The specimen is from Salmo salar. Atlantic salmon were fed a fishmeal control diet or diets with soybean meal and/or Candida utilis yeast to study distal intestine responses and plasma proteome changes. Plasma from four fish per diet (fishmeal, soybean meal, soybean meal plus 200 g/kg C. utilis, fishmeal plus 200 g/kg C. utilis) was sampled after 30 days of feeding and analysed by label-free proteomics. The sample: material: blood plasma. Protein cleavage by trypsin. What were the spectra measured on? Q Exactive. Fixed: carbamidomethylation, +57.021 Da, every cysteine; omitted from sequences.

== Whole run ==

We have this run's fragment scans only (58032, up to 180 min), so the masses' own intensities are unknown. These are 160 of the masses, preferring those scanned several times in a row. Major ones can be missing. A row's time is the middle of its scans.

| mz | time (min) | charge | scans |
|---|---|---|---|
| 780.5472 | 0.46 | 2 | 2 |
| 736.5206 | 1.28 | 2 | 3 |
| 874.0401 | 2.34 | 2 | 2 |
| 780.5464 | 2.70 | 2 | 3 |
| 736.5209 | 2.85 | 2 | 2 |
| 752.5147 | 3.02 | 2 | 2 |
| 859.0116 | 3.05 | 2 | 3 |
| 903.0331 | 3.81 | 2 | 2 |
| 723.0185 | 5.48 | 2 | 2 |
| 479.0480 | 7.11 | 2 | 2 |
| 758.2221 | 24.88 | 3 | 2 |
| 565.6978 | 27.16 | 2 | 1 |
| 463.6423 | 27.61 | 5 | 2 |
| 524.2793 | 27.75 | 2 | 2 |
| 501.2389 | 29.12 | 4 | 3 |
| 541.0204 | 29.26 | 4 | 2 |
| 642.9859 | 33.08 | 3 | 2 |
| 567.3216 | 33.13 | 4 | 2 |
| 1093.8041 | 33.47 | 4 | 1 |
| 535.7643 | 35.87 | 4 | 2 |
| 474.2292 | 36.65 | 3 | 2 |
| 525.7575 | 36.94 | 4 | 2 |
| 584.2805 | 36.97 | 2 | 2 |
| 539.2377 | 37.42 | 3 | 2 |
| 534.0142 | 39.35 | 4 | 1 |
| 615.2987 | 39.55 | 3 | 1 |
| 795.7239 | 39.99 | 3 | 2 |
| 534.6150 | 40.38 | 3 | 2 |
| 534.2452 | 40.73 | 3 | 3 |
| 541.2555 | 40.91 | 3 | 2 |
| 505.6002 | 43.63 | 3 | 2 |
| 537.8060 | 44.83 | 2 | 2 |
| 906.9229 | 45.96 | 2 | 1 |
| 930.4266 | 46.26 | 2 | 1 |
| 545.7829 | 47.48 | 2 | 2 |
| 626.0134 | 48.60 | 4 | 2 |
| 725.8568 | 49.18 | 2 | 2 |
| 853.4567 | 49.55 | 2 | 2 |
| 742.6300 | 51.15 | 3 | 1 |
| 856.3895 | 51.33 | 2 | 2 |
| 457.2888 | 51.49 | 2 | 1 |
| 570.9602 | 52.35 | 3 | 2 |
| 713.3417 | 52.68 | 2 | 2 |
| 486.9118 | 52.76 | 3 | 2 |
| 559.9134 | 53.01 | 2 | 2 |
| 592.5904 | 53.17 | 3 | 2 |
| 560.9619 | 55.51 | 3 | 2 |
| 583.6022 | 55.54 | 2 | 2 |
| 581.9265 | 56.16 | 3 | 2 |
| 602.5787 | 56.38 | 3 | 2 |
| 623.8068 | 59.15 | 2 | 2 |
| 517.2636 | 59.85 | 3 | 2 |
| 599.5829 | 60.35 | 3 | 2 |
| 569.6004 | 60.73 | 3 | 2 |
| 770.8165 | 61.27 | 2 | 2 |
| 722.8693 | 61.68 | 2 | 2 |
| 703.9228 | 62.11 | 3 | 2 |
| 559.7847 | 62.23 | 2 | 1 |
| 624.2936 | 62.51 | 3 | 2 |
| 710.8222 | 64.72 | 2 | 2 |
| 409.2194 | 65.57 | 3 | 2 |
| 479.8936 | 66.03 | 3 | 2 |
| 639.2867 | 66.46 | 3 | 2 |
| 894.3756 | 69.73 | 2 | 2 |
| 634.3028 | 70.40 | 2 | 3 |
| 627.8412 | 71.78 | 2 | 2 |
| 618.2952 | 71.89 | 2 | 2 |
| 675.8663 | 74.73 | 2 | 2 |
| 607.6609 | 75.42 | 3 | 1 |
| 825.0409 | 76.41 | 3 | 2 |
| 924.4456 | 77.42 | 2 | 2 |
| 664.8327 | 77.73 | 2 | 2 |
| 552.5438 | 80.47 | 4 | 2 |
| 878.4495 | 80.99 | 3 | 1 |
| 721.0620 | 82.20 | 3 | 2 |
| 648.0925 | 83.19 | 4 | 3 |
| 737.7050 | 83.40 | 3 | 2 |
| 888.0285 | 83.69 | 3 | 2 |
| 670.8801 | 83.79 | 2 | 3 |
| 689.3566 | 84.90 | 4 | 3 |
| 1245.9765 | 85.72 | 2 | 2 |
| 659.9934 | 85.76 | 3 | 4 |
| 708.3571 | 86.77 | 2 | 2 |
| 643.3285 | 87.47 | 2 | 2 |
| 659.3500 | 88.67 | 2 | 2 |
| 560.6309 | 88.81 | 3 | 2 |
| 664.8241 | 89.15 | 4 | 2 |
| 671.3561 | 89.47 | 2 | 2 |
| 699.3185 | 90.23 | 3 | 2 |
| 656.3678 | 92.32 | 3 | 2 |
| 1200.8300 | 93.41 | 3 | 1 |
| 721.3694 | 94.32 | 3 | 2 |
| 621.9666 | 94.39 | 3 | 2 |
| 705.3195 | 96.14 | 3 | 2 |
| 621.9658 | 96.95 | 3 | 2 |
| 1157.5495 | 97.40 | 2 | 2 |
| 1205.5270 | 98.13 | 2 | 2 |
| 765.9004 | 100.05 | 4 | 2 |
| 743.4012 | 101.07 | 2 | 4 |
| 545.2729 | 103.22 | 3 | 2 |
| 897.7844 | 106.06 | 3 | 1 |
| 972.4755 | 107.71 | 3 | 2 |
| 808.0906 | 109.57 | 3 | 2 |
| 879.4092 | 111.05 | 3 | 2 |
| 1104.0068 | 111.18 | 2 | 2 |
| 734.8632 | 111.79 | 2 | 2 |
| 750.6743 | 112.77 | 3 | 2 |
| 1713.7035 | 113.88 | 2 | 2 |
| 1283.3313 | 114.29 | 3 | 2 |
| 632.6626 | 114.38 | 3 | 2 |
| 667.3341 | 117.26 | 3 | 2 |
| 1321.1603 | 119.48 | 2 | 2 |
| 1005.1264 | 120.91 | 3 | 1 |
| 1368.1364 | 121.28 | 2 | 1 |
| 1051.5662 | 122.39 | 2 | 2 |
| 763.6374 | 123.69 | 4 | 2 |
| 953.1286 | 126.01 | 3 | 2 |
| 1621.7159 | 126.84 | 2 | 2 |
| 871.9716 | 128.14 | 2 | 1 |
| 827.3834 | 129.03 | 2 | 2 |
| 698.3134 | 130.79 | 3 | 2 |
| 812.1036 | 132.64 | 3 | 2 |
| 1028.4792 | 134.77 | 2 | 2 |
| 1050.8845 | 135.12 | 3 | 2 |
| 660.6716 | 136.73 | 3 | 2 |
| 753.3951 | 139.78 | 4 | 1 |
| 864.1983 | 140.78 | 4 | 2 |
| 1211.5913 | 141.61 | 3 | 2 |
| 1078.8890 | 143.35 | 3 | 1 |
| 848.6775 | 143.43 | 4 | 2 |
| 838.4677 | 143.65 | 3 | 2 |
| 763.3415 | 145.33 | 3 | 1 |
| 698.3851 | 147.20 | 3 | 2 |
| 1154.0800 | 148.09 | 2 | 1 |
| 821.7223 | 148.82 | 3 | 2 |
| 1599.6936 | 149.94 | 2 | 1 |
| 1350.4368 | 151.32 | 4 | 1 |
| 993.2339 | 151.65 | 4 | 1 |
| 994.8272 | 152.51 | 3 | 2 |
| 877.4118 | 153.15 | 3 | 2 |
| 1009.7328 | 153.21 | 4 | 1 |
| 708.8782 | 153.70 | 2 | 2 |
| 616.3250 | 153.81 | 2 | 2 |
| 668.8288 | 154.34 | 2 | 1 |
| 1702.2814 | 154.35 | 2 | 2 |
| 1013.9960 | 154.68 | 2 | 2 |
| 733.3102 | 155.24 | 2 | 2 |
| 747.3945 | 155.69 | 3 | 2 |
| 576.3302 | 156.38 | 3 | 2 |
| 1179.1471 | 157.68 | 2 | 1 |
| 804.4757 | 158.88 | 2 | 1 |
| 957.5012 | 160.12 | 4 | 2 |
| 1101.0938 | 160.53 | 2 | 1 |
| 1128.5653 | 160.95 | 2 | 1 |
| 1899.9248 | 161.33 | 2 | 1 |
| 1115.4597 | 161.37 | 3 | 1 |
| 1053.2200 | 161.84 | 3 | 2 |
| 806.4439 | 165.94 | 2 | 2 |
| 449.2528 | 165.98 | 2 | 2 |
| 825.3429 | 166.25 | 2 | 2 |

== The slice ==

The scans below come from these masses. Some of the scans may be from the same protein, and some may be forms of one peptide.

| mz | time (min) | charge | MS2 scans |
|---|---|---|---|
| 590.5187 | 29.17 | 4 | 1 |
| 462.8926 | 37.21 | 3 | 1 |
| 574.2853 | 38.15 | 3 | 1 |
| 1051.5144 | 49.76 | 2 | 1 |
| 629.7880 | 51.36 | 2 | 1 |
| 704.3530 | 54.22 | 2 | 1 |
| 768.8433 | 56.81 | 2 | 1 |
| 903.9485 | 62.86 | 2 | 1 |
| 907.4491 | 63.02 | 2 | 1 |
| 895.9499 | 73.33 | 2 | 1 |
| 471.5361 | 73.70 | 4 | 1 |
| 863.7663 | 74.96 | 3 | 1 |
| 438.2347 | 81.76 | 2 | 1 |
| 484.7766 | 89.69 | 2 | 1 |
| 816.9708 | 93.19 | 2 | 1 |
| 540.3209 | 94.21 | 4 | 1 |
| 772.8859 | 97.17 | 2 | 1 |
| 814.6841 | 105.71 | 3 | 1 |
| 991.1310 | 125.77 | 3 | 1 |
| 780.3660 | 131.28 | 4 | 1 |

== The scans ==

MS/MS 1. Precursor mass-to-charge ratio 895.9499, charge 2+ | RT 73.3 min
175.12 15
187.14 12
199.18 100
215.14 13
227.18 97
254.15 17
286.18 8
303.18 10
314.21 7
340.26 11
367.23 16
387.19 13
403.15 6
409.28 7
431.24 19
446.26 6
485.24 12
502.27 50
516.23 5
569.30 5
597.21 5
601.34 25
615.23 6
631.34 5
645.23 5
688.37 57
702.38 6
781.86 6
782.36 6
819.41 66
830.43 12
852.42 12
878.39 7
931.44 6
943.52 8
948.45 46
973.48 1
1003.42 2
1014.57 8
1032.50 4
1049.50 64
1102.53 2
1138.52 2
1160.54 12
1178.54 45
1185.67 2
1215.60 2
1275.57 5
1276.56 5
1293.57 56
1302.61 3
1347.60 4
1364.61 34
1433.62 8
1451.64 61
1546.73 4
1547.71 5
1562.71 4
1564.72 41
Match: IILSADETEMSVAQQR - 99%
Explained peaks: y1 at 175.12, a2 at 199.18, b2 at 227.18, y2 at 303.18, int(ILS) at 314.21, b3 at 340.26, int(LSAD) at 387.19, int(SADE) at 403.15, b4-18 at 409.28, y3 at 431.24, y4 at 502.27, y5 at 601.34, y6 at 688.37, y7 at 819.41, y8-17 at 931.44, y8 at 948.45, y9 at 1049.50, y10-18 at 1160.54, y10 at 1178.54, y11-18 at 1275.57, y11 at 1293.57, y12 at 1364.61, y13 at 1451.64, y14-18 at 1546.73, y14 at 1564.72

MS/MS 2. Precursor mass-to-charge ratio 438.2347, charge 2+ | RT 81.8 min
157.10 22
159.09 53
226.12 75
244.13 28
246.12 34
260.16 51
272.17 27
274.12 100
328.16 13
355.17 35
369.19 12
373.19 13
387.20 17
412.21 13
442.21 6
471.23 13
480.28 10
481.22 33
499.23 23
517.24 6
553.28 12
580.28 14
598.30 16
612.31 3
Match: VGSVSWIQ - 80%
Explained peaks: b2 at 157.10, immonium W at 159.09, b3-18 at 226.12, b3 at 244.13, y2 at 260.16, int(VSW-18) at 355.17, int(SWI-18) at 369.19, int(VSW) at 373.19, int(SWI) at 387.20, b6-18 at 598.30

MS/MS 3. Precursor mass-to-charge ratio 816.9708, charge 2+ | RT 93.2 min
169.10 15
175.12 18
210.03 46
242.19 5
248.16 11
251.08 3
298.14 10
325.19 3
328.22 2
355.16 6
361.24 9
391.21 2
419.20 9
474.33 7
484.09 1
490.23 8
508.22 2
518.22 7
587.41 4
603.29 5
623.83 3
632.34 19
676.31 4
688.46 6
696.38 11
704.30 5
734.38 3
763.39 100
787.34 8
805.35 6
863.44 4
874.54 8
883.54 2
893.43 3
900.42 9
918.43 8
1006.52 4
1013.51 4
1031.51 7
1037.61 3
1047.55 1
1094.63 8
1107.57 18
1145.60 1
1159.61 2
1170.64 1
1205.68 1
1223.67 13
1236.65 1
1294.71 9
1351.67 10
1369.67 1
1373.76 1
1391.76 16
Match: LKPAEGYWTIILTK - 99%
Explained peaks: b2 at 242.19, y2 at 248.16, int(PAE) at 298.14, int(TII) at 328.22, int(PAEG) at 355.16, y3 at 361.24, y4 at 474.33, int(GYWT) at 508.22, int(PAEGY) at 518.22, y5 at 587.41, y6 at 688.46, y12^2+ at 696.38, int(PAEGYW) at 704.30, y7 at 874.54, y8 at 1037.61, y9 at 1094.63, b10 at 1159.61, y10 at 1223.67, y11 at 1294.71, y12-18 at 1373.76, y12 at 1391.76

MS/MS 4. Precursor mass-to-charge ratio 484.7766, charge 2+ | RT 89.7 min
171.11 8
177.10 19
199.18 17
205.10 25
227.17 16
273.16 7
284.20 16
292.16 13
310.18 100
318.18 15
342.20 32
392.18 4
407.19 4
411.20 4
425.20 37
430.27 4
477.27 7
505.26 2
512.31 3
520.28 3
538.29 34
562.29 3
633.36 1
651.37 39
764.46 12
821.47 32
Match: FGILLDYK - 99%
Explained peaks: int(GI) at 171.11, a2 at 177.10, int(IL-28) at 199.18, b2 at 205.10, int(IL) at 227.17, int(GIL) at 284.20, y2-18 at 292.16, y2 at 310.18, b3 at 318.18, int(LLD) at 342.20, int(LDY) at 392.18, y3-18 at 407.19, y3 at 425.20, int(LLDY) at 505.26, y4-18 at 520.28, y4 at 538.29, y5-18 at 633.36, y5 at 651.37, y6 at 764.46, y7 at 821.47

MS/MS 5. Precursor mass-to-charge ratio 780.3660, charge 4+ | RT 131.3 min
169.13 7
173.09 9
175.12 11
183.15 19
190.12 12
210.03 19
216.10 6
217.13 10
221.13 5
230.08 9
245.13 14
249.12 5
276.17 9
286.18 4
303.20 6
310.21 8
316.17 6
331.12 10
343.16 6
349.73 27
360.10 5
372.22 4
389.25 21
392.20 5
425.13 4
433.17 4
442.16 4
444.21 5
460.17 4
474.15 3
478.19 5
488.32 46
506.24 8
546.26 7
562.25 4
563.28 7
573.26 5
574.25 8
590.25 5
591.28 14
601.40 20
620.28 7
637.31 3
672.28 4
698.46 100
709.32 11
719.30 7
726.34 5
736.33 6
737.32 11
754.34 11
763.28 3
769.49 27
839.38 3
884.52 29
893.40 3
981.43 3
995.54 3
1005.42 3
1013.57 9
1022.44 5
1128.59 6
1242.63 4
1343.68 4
Match: FTDNLYPFFNNCLETNDEDAPIVLTR - 99%
Explained peaks: y1 at 175.12, int(TN) at 216.10, int(PF-28) at 217.13, a2 at 221.13, int(DN) at 230.08, int(PF) at 245.13, b2 at 249.12, y2 at 276.17, int(PIV) at 310.21, int(TDN) at 331.12, int(DNL) at 343.16, y6^2+ at 349.73, int(DED) at 360.10, y3-17 at 372.22, y3 at 389.25, int(PFF) at 392.20, int(TDNL) at 444.21, int(NDED) at 474.15, b4 at 478.19, y4 at 488.32, int(PFFN) at 506.24, a5 at 563.28, b5-18 at 573.26, b5-17 at 574.25, b5 at 591.28, y5 at 601.40, int(PFFNN) at 620.28, y6 at 698.46, a6 at 726.34, b6-18 at 736.33, b6-17 at 737.32, b6 at 754.34, y7 at 769.49, y8 at 884.52, b8-17 at 981.43, y9 at 1013.57, y10 at 1128.59, y11 at 1242.63, y12 at 1343.68

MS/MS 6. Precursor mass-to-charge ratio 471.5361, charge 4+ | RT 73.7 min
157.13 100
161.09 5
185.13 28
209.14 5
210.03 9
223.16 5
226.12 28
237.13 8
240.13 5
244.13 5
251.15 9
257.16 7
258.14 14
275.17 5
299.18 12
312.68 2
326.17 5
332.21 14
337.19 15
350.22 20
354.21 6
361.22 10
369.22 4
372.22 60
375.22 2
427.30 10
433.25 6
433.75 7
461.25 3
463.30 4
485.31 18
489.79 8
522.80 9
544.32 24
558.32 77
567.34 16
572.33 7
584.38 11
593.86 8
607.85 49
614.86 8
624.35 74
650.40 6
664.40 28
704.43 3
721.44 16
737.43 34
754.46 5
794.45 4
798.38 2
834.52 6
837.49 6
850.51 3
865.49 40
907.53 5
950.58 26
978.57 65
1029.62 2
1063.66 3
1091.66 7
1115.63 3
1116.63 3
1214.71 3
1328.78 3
Match: ALAARPLDIQLHVLPQK - 90%
Explained peaks: a2 at 157.13, b2 at 185.13, y2-18 at 257.16, y2-17 at 258.14, y2 at 275.17, int(AAR) at 299.18, int(PLD) at 326.17, int(LHV) at 350.22, y3-18 at 354.21, y6^2+ at 361.22, y3 at 372.22, int(LHVL) at 463.30, y4 at 485.31, y5 at 584.38, y6 at 721.44, y7 at 834.52

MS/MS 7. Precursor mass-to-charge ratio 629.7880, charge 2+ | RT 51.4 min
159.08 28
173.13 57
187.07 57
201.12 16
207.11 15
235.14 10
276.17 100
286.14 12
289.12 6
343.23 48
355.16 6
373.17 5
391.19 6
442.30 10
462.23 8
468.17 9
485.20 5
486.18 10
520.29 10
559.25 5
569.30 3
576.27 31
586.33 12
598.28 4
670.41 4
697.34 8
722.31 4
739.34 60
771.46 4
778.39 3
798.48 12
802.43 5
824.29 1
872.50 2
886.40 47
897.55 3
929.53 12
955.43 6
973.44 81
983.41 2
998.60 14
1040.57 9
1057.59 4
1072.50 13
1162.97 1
Match: GEVSFYNADTR - 99%
Explained peaks: a2 at 159.08, b2 at 187.07, y2 at 276.17, b3 at 286.14, b4-18 at 355.16, b4 at 373.17, y3 at 391.19, y4 at 462.23, y5-17 at 559.25, y5 at 576.27, y6-17 at 722.31, y6 at 739.34, y7 at 886.40, y8-18 at 955.43, y8 at 973.44, b9 at 983.41, y9 at 1072.50
Apparently also in the isolation window: TVQGTTDIVPVK (2+), giving b2 at 201.12, y3 at 343.23, y4 at 442.30, y6 at 670.41, y7 at 771.46, y9 at 929.53, y10 at 1057.59

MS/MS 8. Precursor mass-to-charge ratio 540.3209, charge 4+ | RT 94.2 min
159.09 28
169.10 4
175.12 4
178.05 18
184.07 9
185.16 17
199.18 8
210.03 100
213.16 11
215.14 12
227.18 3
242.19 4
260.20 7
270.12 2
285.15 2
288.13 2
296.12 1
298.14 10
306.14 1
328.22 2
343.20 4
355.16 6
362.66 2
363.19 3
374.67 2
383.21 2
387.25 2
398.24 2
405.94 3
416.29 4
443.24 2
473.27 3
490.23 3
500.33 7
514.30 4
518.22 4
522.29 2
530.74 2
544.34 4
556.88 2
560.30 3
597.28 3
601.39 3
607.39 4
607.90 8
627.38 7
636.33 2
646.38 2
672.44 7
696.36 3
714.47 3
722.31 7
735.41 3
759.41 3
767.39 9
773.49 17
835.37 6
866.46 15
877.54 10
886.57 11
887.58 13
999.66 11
Against scan 3, this peptide measures about 525.33 Da heavier. Shared peaks include scan 3's b2. Moved by the same mass: that scan's y2 to 773.49 (y7 here), y3 to 886.57 (y8 here), y4 to 999.66 (y9 here).
Match: LKPAEGYWTIILTKQGVLK - 99%
Explained peaks: immonium W at 159.09, b2 at 242.19, y2 at 260.20, int(QGV) at 285.15, int(PAE) at 298.14, int(TII) at 328.22, int(PAEG) at 355.16, y7^2+ at 387.25, int(QGVL) at 398.24, y4 at 416.29, y9^2+ at 500.33, int(PAEGY) at 518.22, b5-17 at 522.29, y5 at 544.34, y10^2+ at 556.88, y11^2+ at 607.39, y6 at 672.44, b13-17^2+ at 735.41, b7 at 759.41, y7 at 773.49, y8 at 886.57, y8 13C at 887.58, y9 at 999.66

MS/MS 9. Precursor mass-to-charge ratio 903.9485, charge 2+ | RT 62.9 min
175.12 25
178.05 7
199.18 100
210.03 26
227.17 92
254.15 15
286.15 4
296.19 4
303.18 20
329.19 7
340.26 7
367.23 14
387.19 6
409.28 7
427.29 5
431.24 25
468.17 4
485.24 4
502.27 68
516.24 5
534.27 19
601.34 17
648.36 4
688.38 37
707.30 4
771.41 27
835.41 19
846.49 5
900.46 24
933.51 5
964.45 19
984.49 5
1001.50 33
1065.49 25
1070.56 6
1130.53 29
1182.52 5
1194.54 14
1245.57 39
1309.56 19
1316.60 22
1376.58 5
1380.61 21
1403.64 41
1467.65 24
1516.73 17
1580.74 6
Compared with scan 1, this peptide measures about 16.00 Da heavier. Shared peaks include that scan's b2, b3, y1, y2, y3, y4, y5 and y6. Shifted by that mass: that scan's y7 to 835.41, y8 to 964.45, y9 to 1065.49, y10 to 1194.54, y11 to 1309.56.
Match: IILSADETEM[+15.9949]SVAQQR - 99%
Explained peaks: y1 at 175.12, a2 at 199.18, b2 at 227.17, y2-17 at 286.15, y2 at 303.18, b3 at 340.26, int(LSAD) at 387.19, b4-18 at 409.28, b4 at 427.29, y3 at 431.24, y4-17 at 485.24, y4 at 502.27, y5 at 601.34, y6 at 688.38, y7-64 at 771.41, y7 at 835.41, y8-64 at 900.46, y8 at 964.45, y9-64 at 1001.50, y9 at 1065.49, y10 at 1194.54, y11-64 at 1245.57, y11 at 1309.56, y12-64 at 1316.60, y12 at 1380.61, y13-64 at 1403.64, y13 at 1467.65, y14-64 at 1516.73, y14 at 1580.74

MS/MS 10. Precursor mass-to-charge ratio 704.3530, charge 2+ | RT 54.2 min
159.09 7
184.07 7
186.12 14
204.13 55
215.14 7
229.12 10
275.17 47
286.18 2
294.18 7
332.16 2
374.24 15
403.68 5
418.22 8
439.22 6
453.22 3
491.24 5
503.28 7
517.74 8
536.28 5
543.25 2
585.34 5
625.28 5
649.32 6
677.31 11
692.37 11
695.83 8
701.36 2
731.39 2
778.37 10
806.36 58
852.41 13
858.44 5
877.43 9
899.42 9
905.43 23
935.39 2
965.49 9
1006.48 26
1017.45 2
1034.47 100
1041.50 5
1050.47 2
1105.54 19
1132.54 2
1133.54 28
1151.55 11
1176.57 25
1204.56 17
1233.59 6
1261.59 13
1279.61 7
Match: GRNYWEVEVAGK - 99%
Explained peaks: immonium W at 159.09, y2-18 at 186.12, y2 at 204.13, int(EV) at 229.12, y3 at 275.17, y4 at 374.24, b6^2+ at 403.68, b7^2+ at 453.22, b4 at 491.24, y5 at 503.28, b8^2+ at 517.74, a5 at 649.32, b5 at 677.31, y7 at 731.39, a6 at 778.37, b6 at 806.36, a7 at 877.43, b7 at 905.43, a8 at 1006.48, b8 at 1034.47, a9 at 1105.54, b9 at 1133.54, y10-18 at 1176.57, b10 at 1204.56, b11 at 1261.59

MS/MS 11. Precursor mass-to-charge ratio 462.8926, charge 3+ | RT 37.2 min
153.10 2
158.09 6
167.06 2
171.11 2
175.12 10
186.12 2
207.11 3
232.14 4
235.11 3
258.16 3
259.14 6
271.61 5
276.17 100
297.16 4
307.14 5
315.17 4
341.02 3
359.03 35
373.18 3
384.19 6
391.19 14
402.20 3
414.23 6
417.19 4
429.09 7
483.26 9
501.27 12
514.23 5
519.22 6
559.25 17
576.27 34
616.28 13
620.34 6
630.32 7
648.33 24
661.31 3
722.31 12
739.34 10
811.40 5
Against scan 7, this peptide measures about 128.09 Da heavier. The peaks in common include that scan's y2, y3, y5 and y6. Moved by the same mass: scan 7's b2 to 315.17 (b3 here), b3 to 414.23 (b4 here), b4 to 501.27 (b5 here).
Match: KGEVSFYNADTR - 99%
Explained peaks: y1-17 at 158.09, y1 at 175.12, b2 at 186.12, y2-18 at 258.16, y2-17 at 259.14, y2 at 276.17, b3-18 at 297.16, b3 at 315.17, y3-18 at 373.18, y3 at 391.19, b4 at 414.23, b5-18 at 483.26, b5 at 501.27, y5-17 at 559.25, y5 at 576.27, a6 at 620.34, b6-18 at 630.32, b6 at 648.33, y6-17 at 722.31, y6 at 739.34, b7 at 811.40

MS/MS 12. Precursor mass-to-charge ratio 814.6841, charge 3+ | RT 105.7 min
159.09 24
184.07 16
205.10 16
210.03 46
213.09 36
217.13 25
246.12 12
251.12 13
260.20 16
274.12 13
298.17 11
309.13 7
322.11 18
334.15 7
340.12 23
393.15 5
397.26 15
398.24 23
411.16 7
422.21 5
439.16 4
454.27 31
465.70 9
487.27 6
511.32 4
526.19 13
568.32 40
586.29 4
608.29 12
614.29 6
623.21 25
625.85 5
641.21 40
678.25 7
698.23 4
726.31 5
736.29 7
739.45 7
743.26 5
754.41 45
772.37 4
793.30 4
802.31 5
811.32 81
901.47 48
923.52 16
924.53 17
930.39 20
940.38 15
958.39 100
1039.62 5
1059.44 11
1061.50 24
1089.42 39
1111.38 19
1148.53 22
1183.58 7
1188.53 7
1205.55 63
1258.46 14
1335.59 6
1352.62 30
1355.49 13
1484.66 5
Match: not identified

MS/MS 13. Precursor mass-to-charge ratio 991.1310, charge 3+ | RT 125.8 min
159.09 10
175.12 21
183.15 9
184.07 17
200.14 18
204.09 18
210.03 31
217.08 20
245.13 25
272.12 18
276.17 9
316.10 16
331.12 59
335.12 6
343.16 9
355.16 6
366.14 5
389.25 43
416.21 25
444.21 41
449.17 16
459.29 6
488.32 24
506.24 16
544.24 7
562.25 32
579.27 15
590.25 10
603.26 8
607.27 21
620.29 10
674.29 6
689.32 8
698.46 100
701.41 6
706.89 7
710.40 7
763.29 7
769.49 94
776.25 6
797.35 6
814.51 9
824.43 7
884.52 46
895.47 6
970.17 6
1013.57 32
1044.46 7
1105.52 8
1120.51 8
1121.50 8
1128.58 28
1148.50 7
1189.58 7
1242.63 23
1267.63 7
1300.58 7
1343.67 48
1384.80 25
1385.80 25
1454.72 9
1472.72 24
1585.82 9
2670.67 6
Relative to scan 5, this peptide measures about 147.06 Da lighter. Recurring here: that scan's y4, y6, y7, y8, y9, y10, y11 and y12. Moved by the same mass: scan 5's b4 to 331.12 (b3 here), b5 to 444.21 (b4 here), b6 to 607.27 (b5 here).
Match: TDNLYPFFNNCLETNDEDAPIVLTR - 99%
Explained peaks: y1 at 175.12, b2 at 217.08, int(PF) at 245.13, y2 at 276.17, b3 at 331.12, int(DNL) at 343.16, y3 at 389.25, a4 at 416.21, b4 at 444.21, y4 at 488.32, int(PFFN) at 506.24, a5 at 579.27, b5-17 at 590.25, b5 at 607.27, int(PFFNN) at 620.29, y6 at 698.46, y7 at 769.49, y8 at 884.52, y9 at 1013.57, y10 at 1128.58, y11 at 1242.63, y12 at 1343.67, y13-18 at 1454.72, y13 at 1472.72, y14 at 1585.82

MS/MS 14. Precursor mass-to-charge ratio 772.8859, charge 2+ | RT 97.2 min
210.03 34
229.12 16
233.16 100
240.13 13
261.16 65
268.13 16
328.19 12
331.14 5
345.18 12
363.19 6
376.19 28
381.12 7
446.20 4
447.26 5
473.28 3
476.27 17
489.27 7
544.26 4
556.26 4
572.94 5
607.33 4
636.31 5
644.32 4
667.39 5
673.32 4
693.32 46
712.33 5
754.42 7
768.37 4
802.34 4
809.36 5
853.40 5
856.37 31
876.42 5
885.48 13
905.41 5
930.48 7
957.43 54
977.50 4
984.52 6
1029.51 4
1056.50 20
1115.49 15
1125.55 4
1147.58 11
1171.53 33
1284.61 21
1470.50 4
Match: IFLDVTYGCLESK - 99%
Explained peaks: int(LD) at 229.12, a2 at 233.16, b2 at 261.16, int(LDV) at 328.19, int(GCL) at 331.14, y3-18 at 345.18, y3 at 363.19, int(FLD) at 376.19, int(YGC) at 381.12, y4 at 476.27, b4 at 489.27, y5 at 636.31, y6 at 693.32, y7 at 856.37, y8 at 957.43, y9 at 1056.50, y10 at 1171.53, y11 at 1284.61

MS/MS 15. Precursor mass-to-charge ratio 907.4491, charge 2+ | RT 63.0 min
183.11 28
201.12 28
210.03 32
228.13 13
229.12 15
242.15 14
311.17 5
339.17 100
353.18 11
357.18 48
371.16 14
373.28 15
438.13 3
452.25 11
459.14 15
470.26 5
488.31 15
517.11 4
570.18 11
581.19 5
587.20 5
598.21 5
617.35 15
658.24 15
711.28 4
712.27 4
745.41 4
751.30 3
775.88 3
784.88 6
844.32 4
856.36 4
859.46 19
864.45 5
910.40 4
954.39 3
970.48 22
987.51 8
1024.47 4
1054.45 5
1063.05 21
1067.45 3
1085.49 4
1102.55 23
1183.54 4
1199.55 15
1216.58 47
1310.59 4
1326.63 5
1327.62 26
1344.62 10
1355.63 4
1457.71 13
Match: EVQLQNDQNQEDLLK - 99%
Explained peaks: a2 at 201.12, int(VQ) at 228.13, b2 at 229.12, int(QL) at 242.15, b3-18 at 339.17, b3 at 357.18, y3 at 373.28, b4-18 at 452.25, b4 at 470.26, y4 at 488.31, y5 at 617.35, y6 at 745.41, y13-17^2+ at 784.88, y7 at 859.46, y8-17 at 970.48, y8 at 987.51, y9-17 at 1085.49, y9 at 1102.55, y10-17 at 1199.55, y10 at 1216.58, y11-18 at 1326.63, y11-17 at 1327.62, y11 at 1344.62, y12 at 1457.71

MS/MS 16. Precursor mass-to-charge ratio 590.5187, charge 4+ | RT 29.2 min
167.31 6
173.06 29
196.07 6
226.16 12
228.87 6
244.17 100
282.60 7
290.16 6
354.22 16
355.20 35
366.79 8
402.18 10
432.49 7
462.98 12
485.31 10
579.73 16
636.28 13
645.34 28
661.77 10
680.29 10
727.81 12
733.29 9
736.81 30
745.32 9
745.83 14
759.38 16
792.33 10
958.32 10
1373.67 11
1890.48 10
Match: DGSTCSAGRHELSNQNCLQPK - 90%
Explained peaks: b2 at 173.06, y2-18 at 226.16, y2 at 244.17, y3-18 at 354.22, y3-17 at 355.20, int(CLQ) at 402.18, y4 at 485.31, b11^2+ at 579.73, b12^2+ at 636.28, y5 at 645.34, b14-18^2+ at 727.81, b14^2+ at 736.81, y6 at 759.38, b15-17^2+ at 792.33

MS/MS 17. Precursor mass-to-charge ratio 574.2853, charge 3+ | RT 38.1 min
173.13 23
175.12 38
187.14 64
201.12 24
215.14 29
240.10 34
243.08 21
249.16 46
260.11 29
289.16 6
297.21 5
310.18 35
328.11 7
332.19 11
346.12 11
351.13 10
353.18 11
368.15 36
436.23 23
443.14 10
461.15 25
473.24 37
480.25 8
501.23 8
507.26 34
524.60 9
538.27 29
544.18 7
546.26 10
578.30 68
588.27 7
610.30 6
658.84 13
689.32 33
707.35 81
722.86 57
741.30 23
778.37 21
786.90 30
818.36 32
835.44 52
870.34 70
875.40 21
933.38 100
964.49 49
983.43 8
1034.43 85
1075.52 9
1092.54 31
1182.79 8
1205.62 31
Match: MQQQLQEKEAAFNR - 99%
Explained peaks: y1 at 175.12, b2-17 at 243.08, b2 at 260.11, y2 at 289.16, y3 at 436.23, y4 at 507.26, y9-17^2+ at 538.27, y5 at 578.30, y11-17^2+ at 658.84, y6 at 707.35, y12-17^2+ at 722.86, y13-17^2+ at 786.90, y7 at 835.44, y8 at 964.49, y9-17 at 1075.52, y9 at 1092.54, y10 at 1205.62
Apparently also in the isolation window: ITDETDYYK (2+), giving b2 at 215.14, y2 at 310.18, y4 at 588.27, y6 at 818.36, y7 at 933.38, y8 at 1034.43

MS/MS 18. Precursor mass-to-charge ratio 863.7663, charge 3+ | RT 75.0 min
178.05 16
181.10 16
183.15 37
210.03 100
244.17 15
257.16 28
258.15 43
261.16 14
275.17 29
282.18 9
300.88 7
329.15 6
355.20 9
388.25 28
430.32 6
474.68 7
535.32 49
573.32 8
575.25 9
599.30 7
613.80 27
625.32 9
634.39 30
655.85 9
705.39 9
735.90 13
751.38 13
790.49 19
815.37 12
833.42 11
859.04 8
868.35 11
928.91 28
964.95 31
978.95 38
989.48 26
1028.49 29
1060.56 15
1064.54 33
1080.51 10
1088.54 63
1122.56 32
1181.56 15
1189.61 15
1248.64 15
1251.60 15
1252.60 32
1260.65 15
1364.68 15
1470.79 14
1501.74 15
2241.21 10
Match: KVTTCDGAGVVHLECGDGVVFLQK - 99%
Explained peaks: y2-18 at 257.16, y2-17 at 258.15, int(FL) at 261.16, y2 at 275.17, int(GDGV) at 329.15, y3 at 388.25, y4 at 535.32, y5 at 634.39, y13^2+ at 751.38, y7 at 790.49, b8-18 at 815.37, b18^2+ at 928.91, b10 at 989.48, y20^2+ at 1080.51, b11 at 1088.54, y10 at 1122.56, y22^2+ at 1181.56, y11 at 1251.60, y12 at 1364.68, y13 at 1501.74

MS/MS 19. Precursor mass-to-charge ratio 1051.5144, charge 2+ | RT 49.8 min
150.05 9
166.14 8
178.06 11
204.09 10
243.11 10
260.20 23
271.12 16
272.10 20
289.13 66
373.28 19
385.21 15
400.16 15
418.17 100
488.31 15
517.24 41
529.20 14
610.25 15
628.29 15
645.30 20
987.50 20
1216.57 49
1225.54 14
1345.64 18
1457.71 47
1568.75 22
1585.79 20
Compared with scan 15, this peptide measures about 288.13 Da heavier. Recurring here: scan 15's y3, y4, y8, y10 and y12. Moved by the same mass: scan 15's b2 to 517.24 (b4 here), b3 to 645.30 (b5 here).
Match: CKEVQLQNDQNQEDLLK - 99%
Explained peaks: int(QN) at 243.11, y2 at 260.20, b2-18 at 271.12, b2-17 at 272.10, b2 at 289.13, y3 at 373.28, b3-18 at 400.16, b3 at 418.17, y4 at 488.31, b4 at 517.24, b5 at 645.30, y8 at 987.50, y10 at 1216.57, y12 at 1457.71, y13-17 at 1568.75

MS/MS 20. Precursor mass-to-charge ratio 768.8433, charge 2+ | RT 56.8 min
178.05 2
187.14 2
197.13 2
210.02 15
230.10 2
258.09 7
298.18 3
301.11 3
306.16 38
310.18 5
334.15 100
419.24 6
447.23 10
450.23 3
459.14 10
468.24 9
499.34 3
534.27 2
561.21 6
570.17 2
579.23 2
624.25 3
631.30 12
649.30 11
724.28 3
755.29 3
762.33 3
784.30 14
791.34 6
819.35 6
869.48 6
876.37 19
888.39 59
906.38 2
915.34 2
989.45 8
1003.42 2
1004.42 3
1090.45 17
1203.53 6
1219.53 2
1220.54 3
Match: VN[-17.0265]HISDPCYGTYK - 70%
Explained peaks: int(PC-28) at 230.10, int(PC) at 258.09, a3 at 306.16, y2 at 310.18, b3 at 334.15, a4 at 419.24, b4 at 447.23, y4-18 at 450.23, y4 at 468.24, b5 at 534.27, y5 at 631.30, b6 at 649.30, y6 at 791.34, y7 at 888.39, b8 at 906.38, y8 at 1003.42, y8 13C at 1004.42, y9 at 1090.45, y10 at 1203.53

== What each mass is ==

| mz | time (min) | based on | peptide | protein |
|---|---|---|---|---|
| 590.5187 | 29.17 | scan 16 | DGSTCSAGRHELSNQNCLQPK | L-rhamnose-binding lectin CSL1 isoform X1 (A0A1S3SC33) |
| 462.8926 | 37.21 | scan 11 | KGEVSFYNADTR | Leucine-rich repeat-containing protein DDB_G0290503 isoform X1 (A0ABM3CUI0) |
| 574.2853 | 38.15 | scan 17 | MQQQLQEKEAAFNR | Leucine-rich repeat-containing protein DDB_G0290503 isoform X1 (A0ABM3CUI0) |
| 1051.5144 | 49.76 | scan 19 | CKEVQLQNDQNQEDLLK | Leucine-rich repeat-containing protein DDB_G0290503 isoform X1 (A0ABM3CUI0) |
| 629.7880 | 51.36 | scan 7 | GEVSFYNADTR | Leucine-rich repeat-containing protein DDB_G0290503 isoform X1 (A0ABM3CUI0) |
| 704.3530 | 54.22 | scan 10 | GRNYWEVEVAGK | Leucine-rich repeat-containing protein DDB_G0290503 isoform X1 (A0ABM3CUI0) |
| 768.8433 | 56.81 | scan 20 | VN[-17.0265]HISDPCYGTYK (uncertain) | L-rhamnose-binding lectin CSL1 isoform X1 (A0A1S3SC33), if the peptide is right |
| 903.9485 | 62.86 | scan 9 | IILSADETEM[+15.9949]SVAQQR | Leucine-rich repeat-containing protein DDB_G0290503 isoform X1 (A0ABM3CUI0) |
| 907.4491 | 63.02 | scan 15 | EVQLQNDQNQEDLLK | Leucine-rich repeat-containing protein DDB_G0290503 isoform X1 (A0ABM3CUI0) |
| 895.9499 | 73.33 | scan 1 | IILSADETEMSVAQQR | Leucine-rich repeat-containing protein DDB_G0290503 isoform X1 (A0ABM3CUI0) |
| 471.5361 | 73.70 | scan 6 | ALAARPLDIQLHVLPQK | Leucine-rich repeat-containing protein DDB_G0290503 isoform X1 (A0ABM3CUI0) |
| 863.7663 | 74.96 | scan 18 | KVTTCDGAGVVHLECGDGVVFLQK | L-rhamnose-binding lectin CSL1 isoform X1 (A0A1S3SC33) |
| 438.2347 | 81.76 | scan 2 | VGSVSWIQ (uncertain) | Leucine-rich repeat-containing protein DDB_G0290503 isoform X1 (A0ABM3CUI0), if the peptide is right |
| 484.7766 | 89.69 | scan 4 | FGILLDYK | Leucine-rich repeat-containing protein DDB_G0290503 isoform X1 (A0ABM3CUI0) |
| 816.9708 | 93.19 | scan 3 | LKPAEGYWTIILTK | Leucine-rich repeat-containing protein DDB_G0290503 isoform X1 (A0ABM3CUI0) |
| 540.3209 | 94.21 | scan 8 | LKPAEGYWTIILTKQGVLK | Leucine-rich repeat-containing protein DDB_G0290503 isoform X1 (A0ABM3CUI0) |
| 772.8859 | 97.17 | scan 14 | IFLDVTYGCLESK | L-rhamnose-binding lectin CSL1 isoform X1 (A0A1S3SC33) |
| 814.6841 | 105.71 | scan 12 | unknown | - |
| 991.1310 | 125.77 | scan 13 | TDNLYPFFNNCLETNDEDAPIVLTR | Leucine-rich repeat-containing protein DDB_G0290503 isoform X1 (A0ABM3CUI0) |
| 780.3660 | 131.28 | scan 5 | FTDNLYPFFNNCLETNDEDAPIVLTR | Leucine-rich repeat-containing protein DDB_G0290503 isoform X1 (A0ABM3CUI0) |

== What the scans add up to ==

- Scans 1, 3, 4, 5, 6, 7, 8, 9, 10, 11, 13, 15, 17 and 19: 13 peptides of Leucine-rich repeat-containing protein DDB_G0290503 isoform X1 (LOC106569441, A0ABM3CUI0). These scans cover residues 2062-2092, 2152-2167, 2192-2203, 2223-2278 and 2289-2314 of its 2322 residues. Scan 2 may belong here too.
- Scans 14, 16 and 18: 3 peptides of L-rhamnose-binding lectin CSL1 isoform X1 (LOC106608489, A0A1S3SC33). These scans cover residues 118-154 and 258-278 of its 325 residues. Scan 20 may belong here too.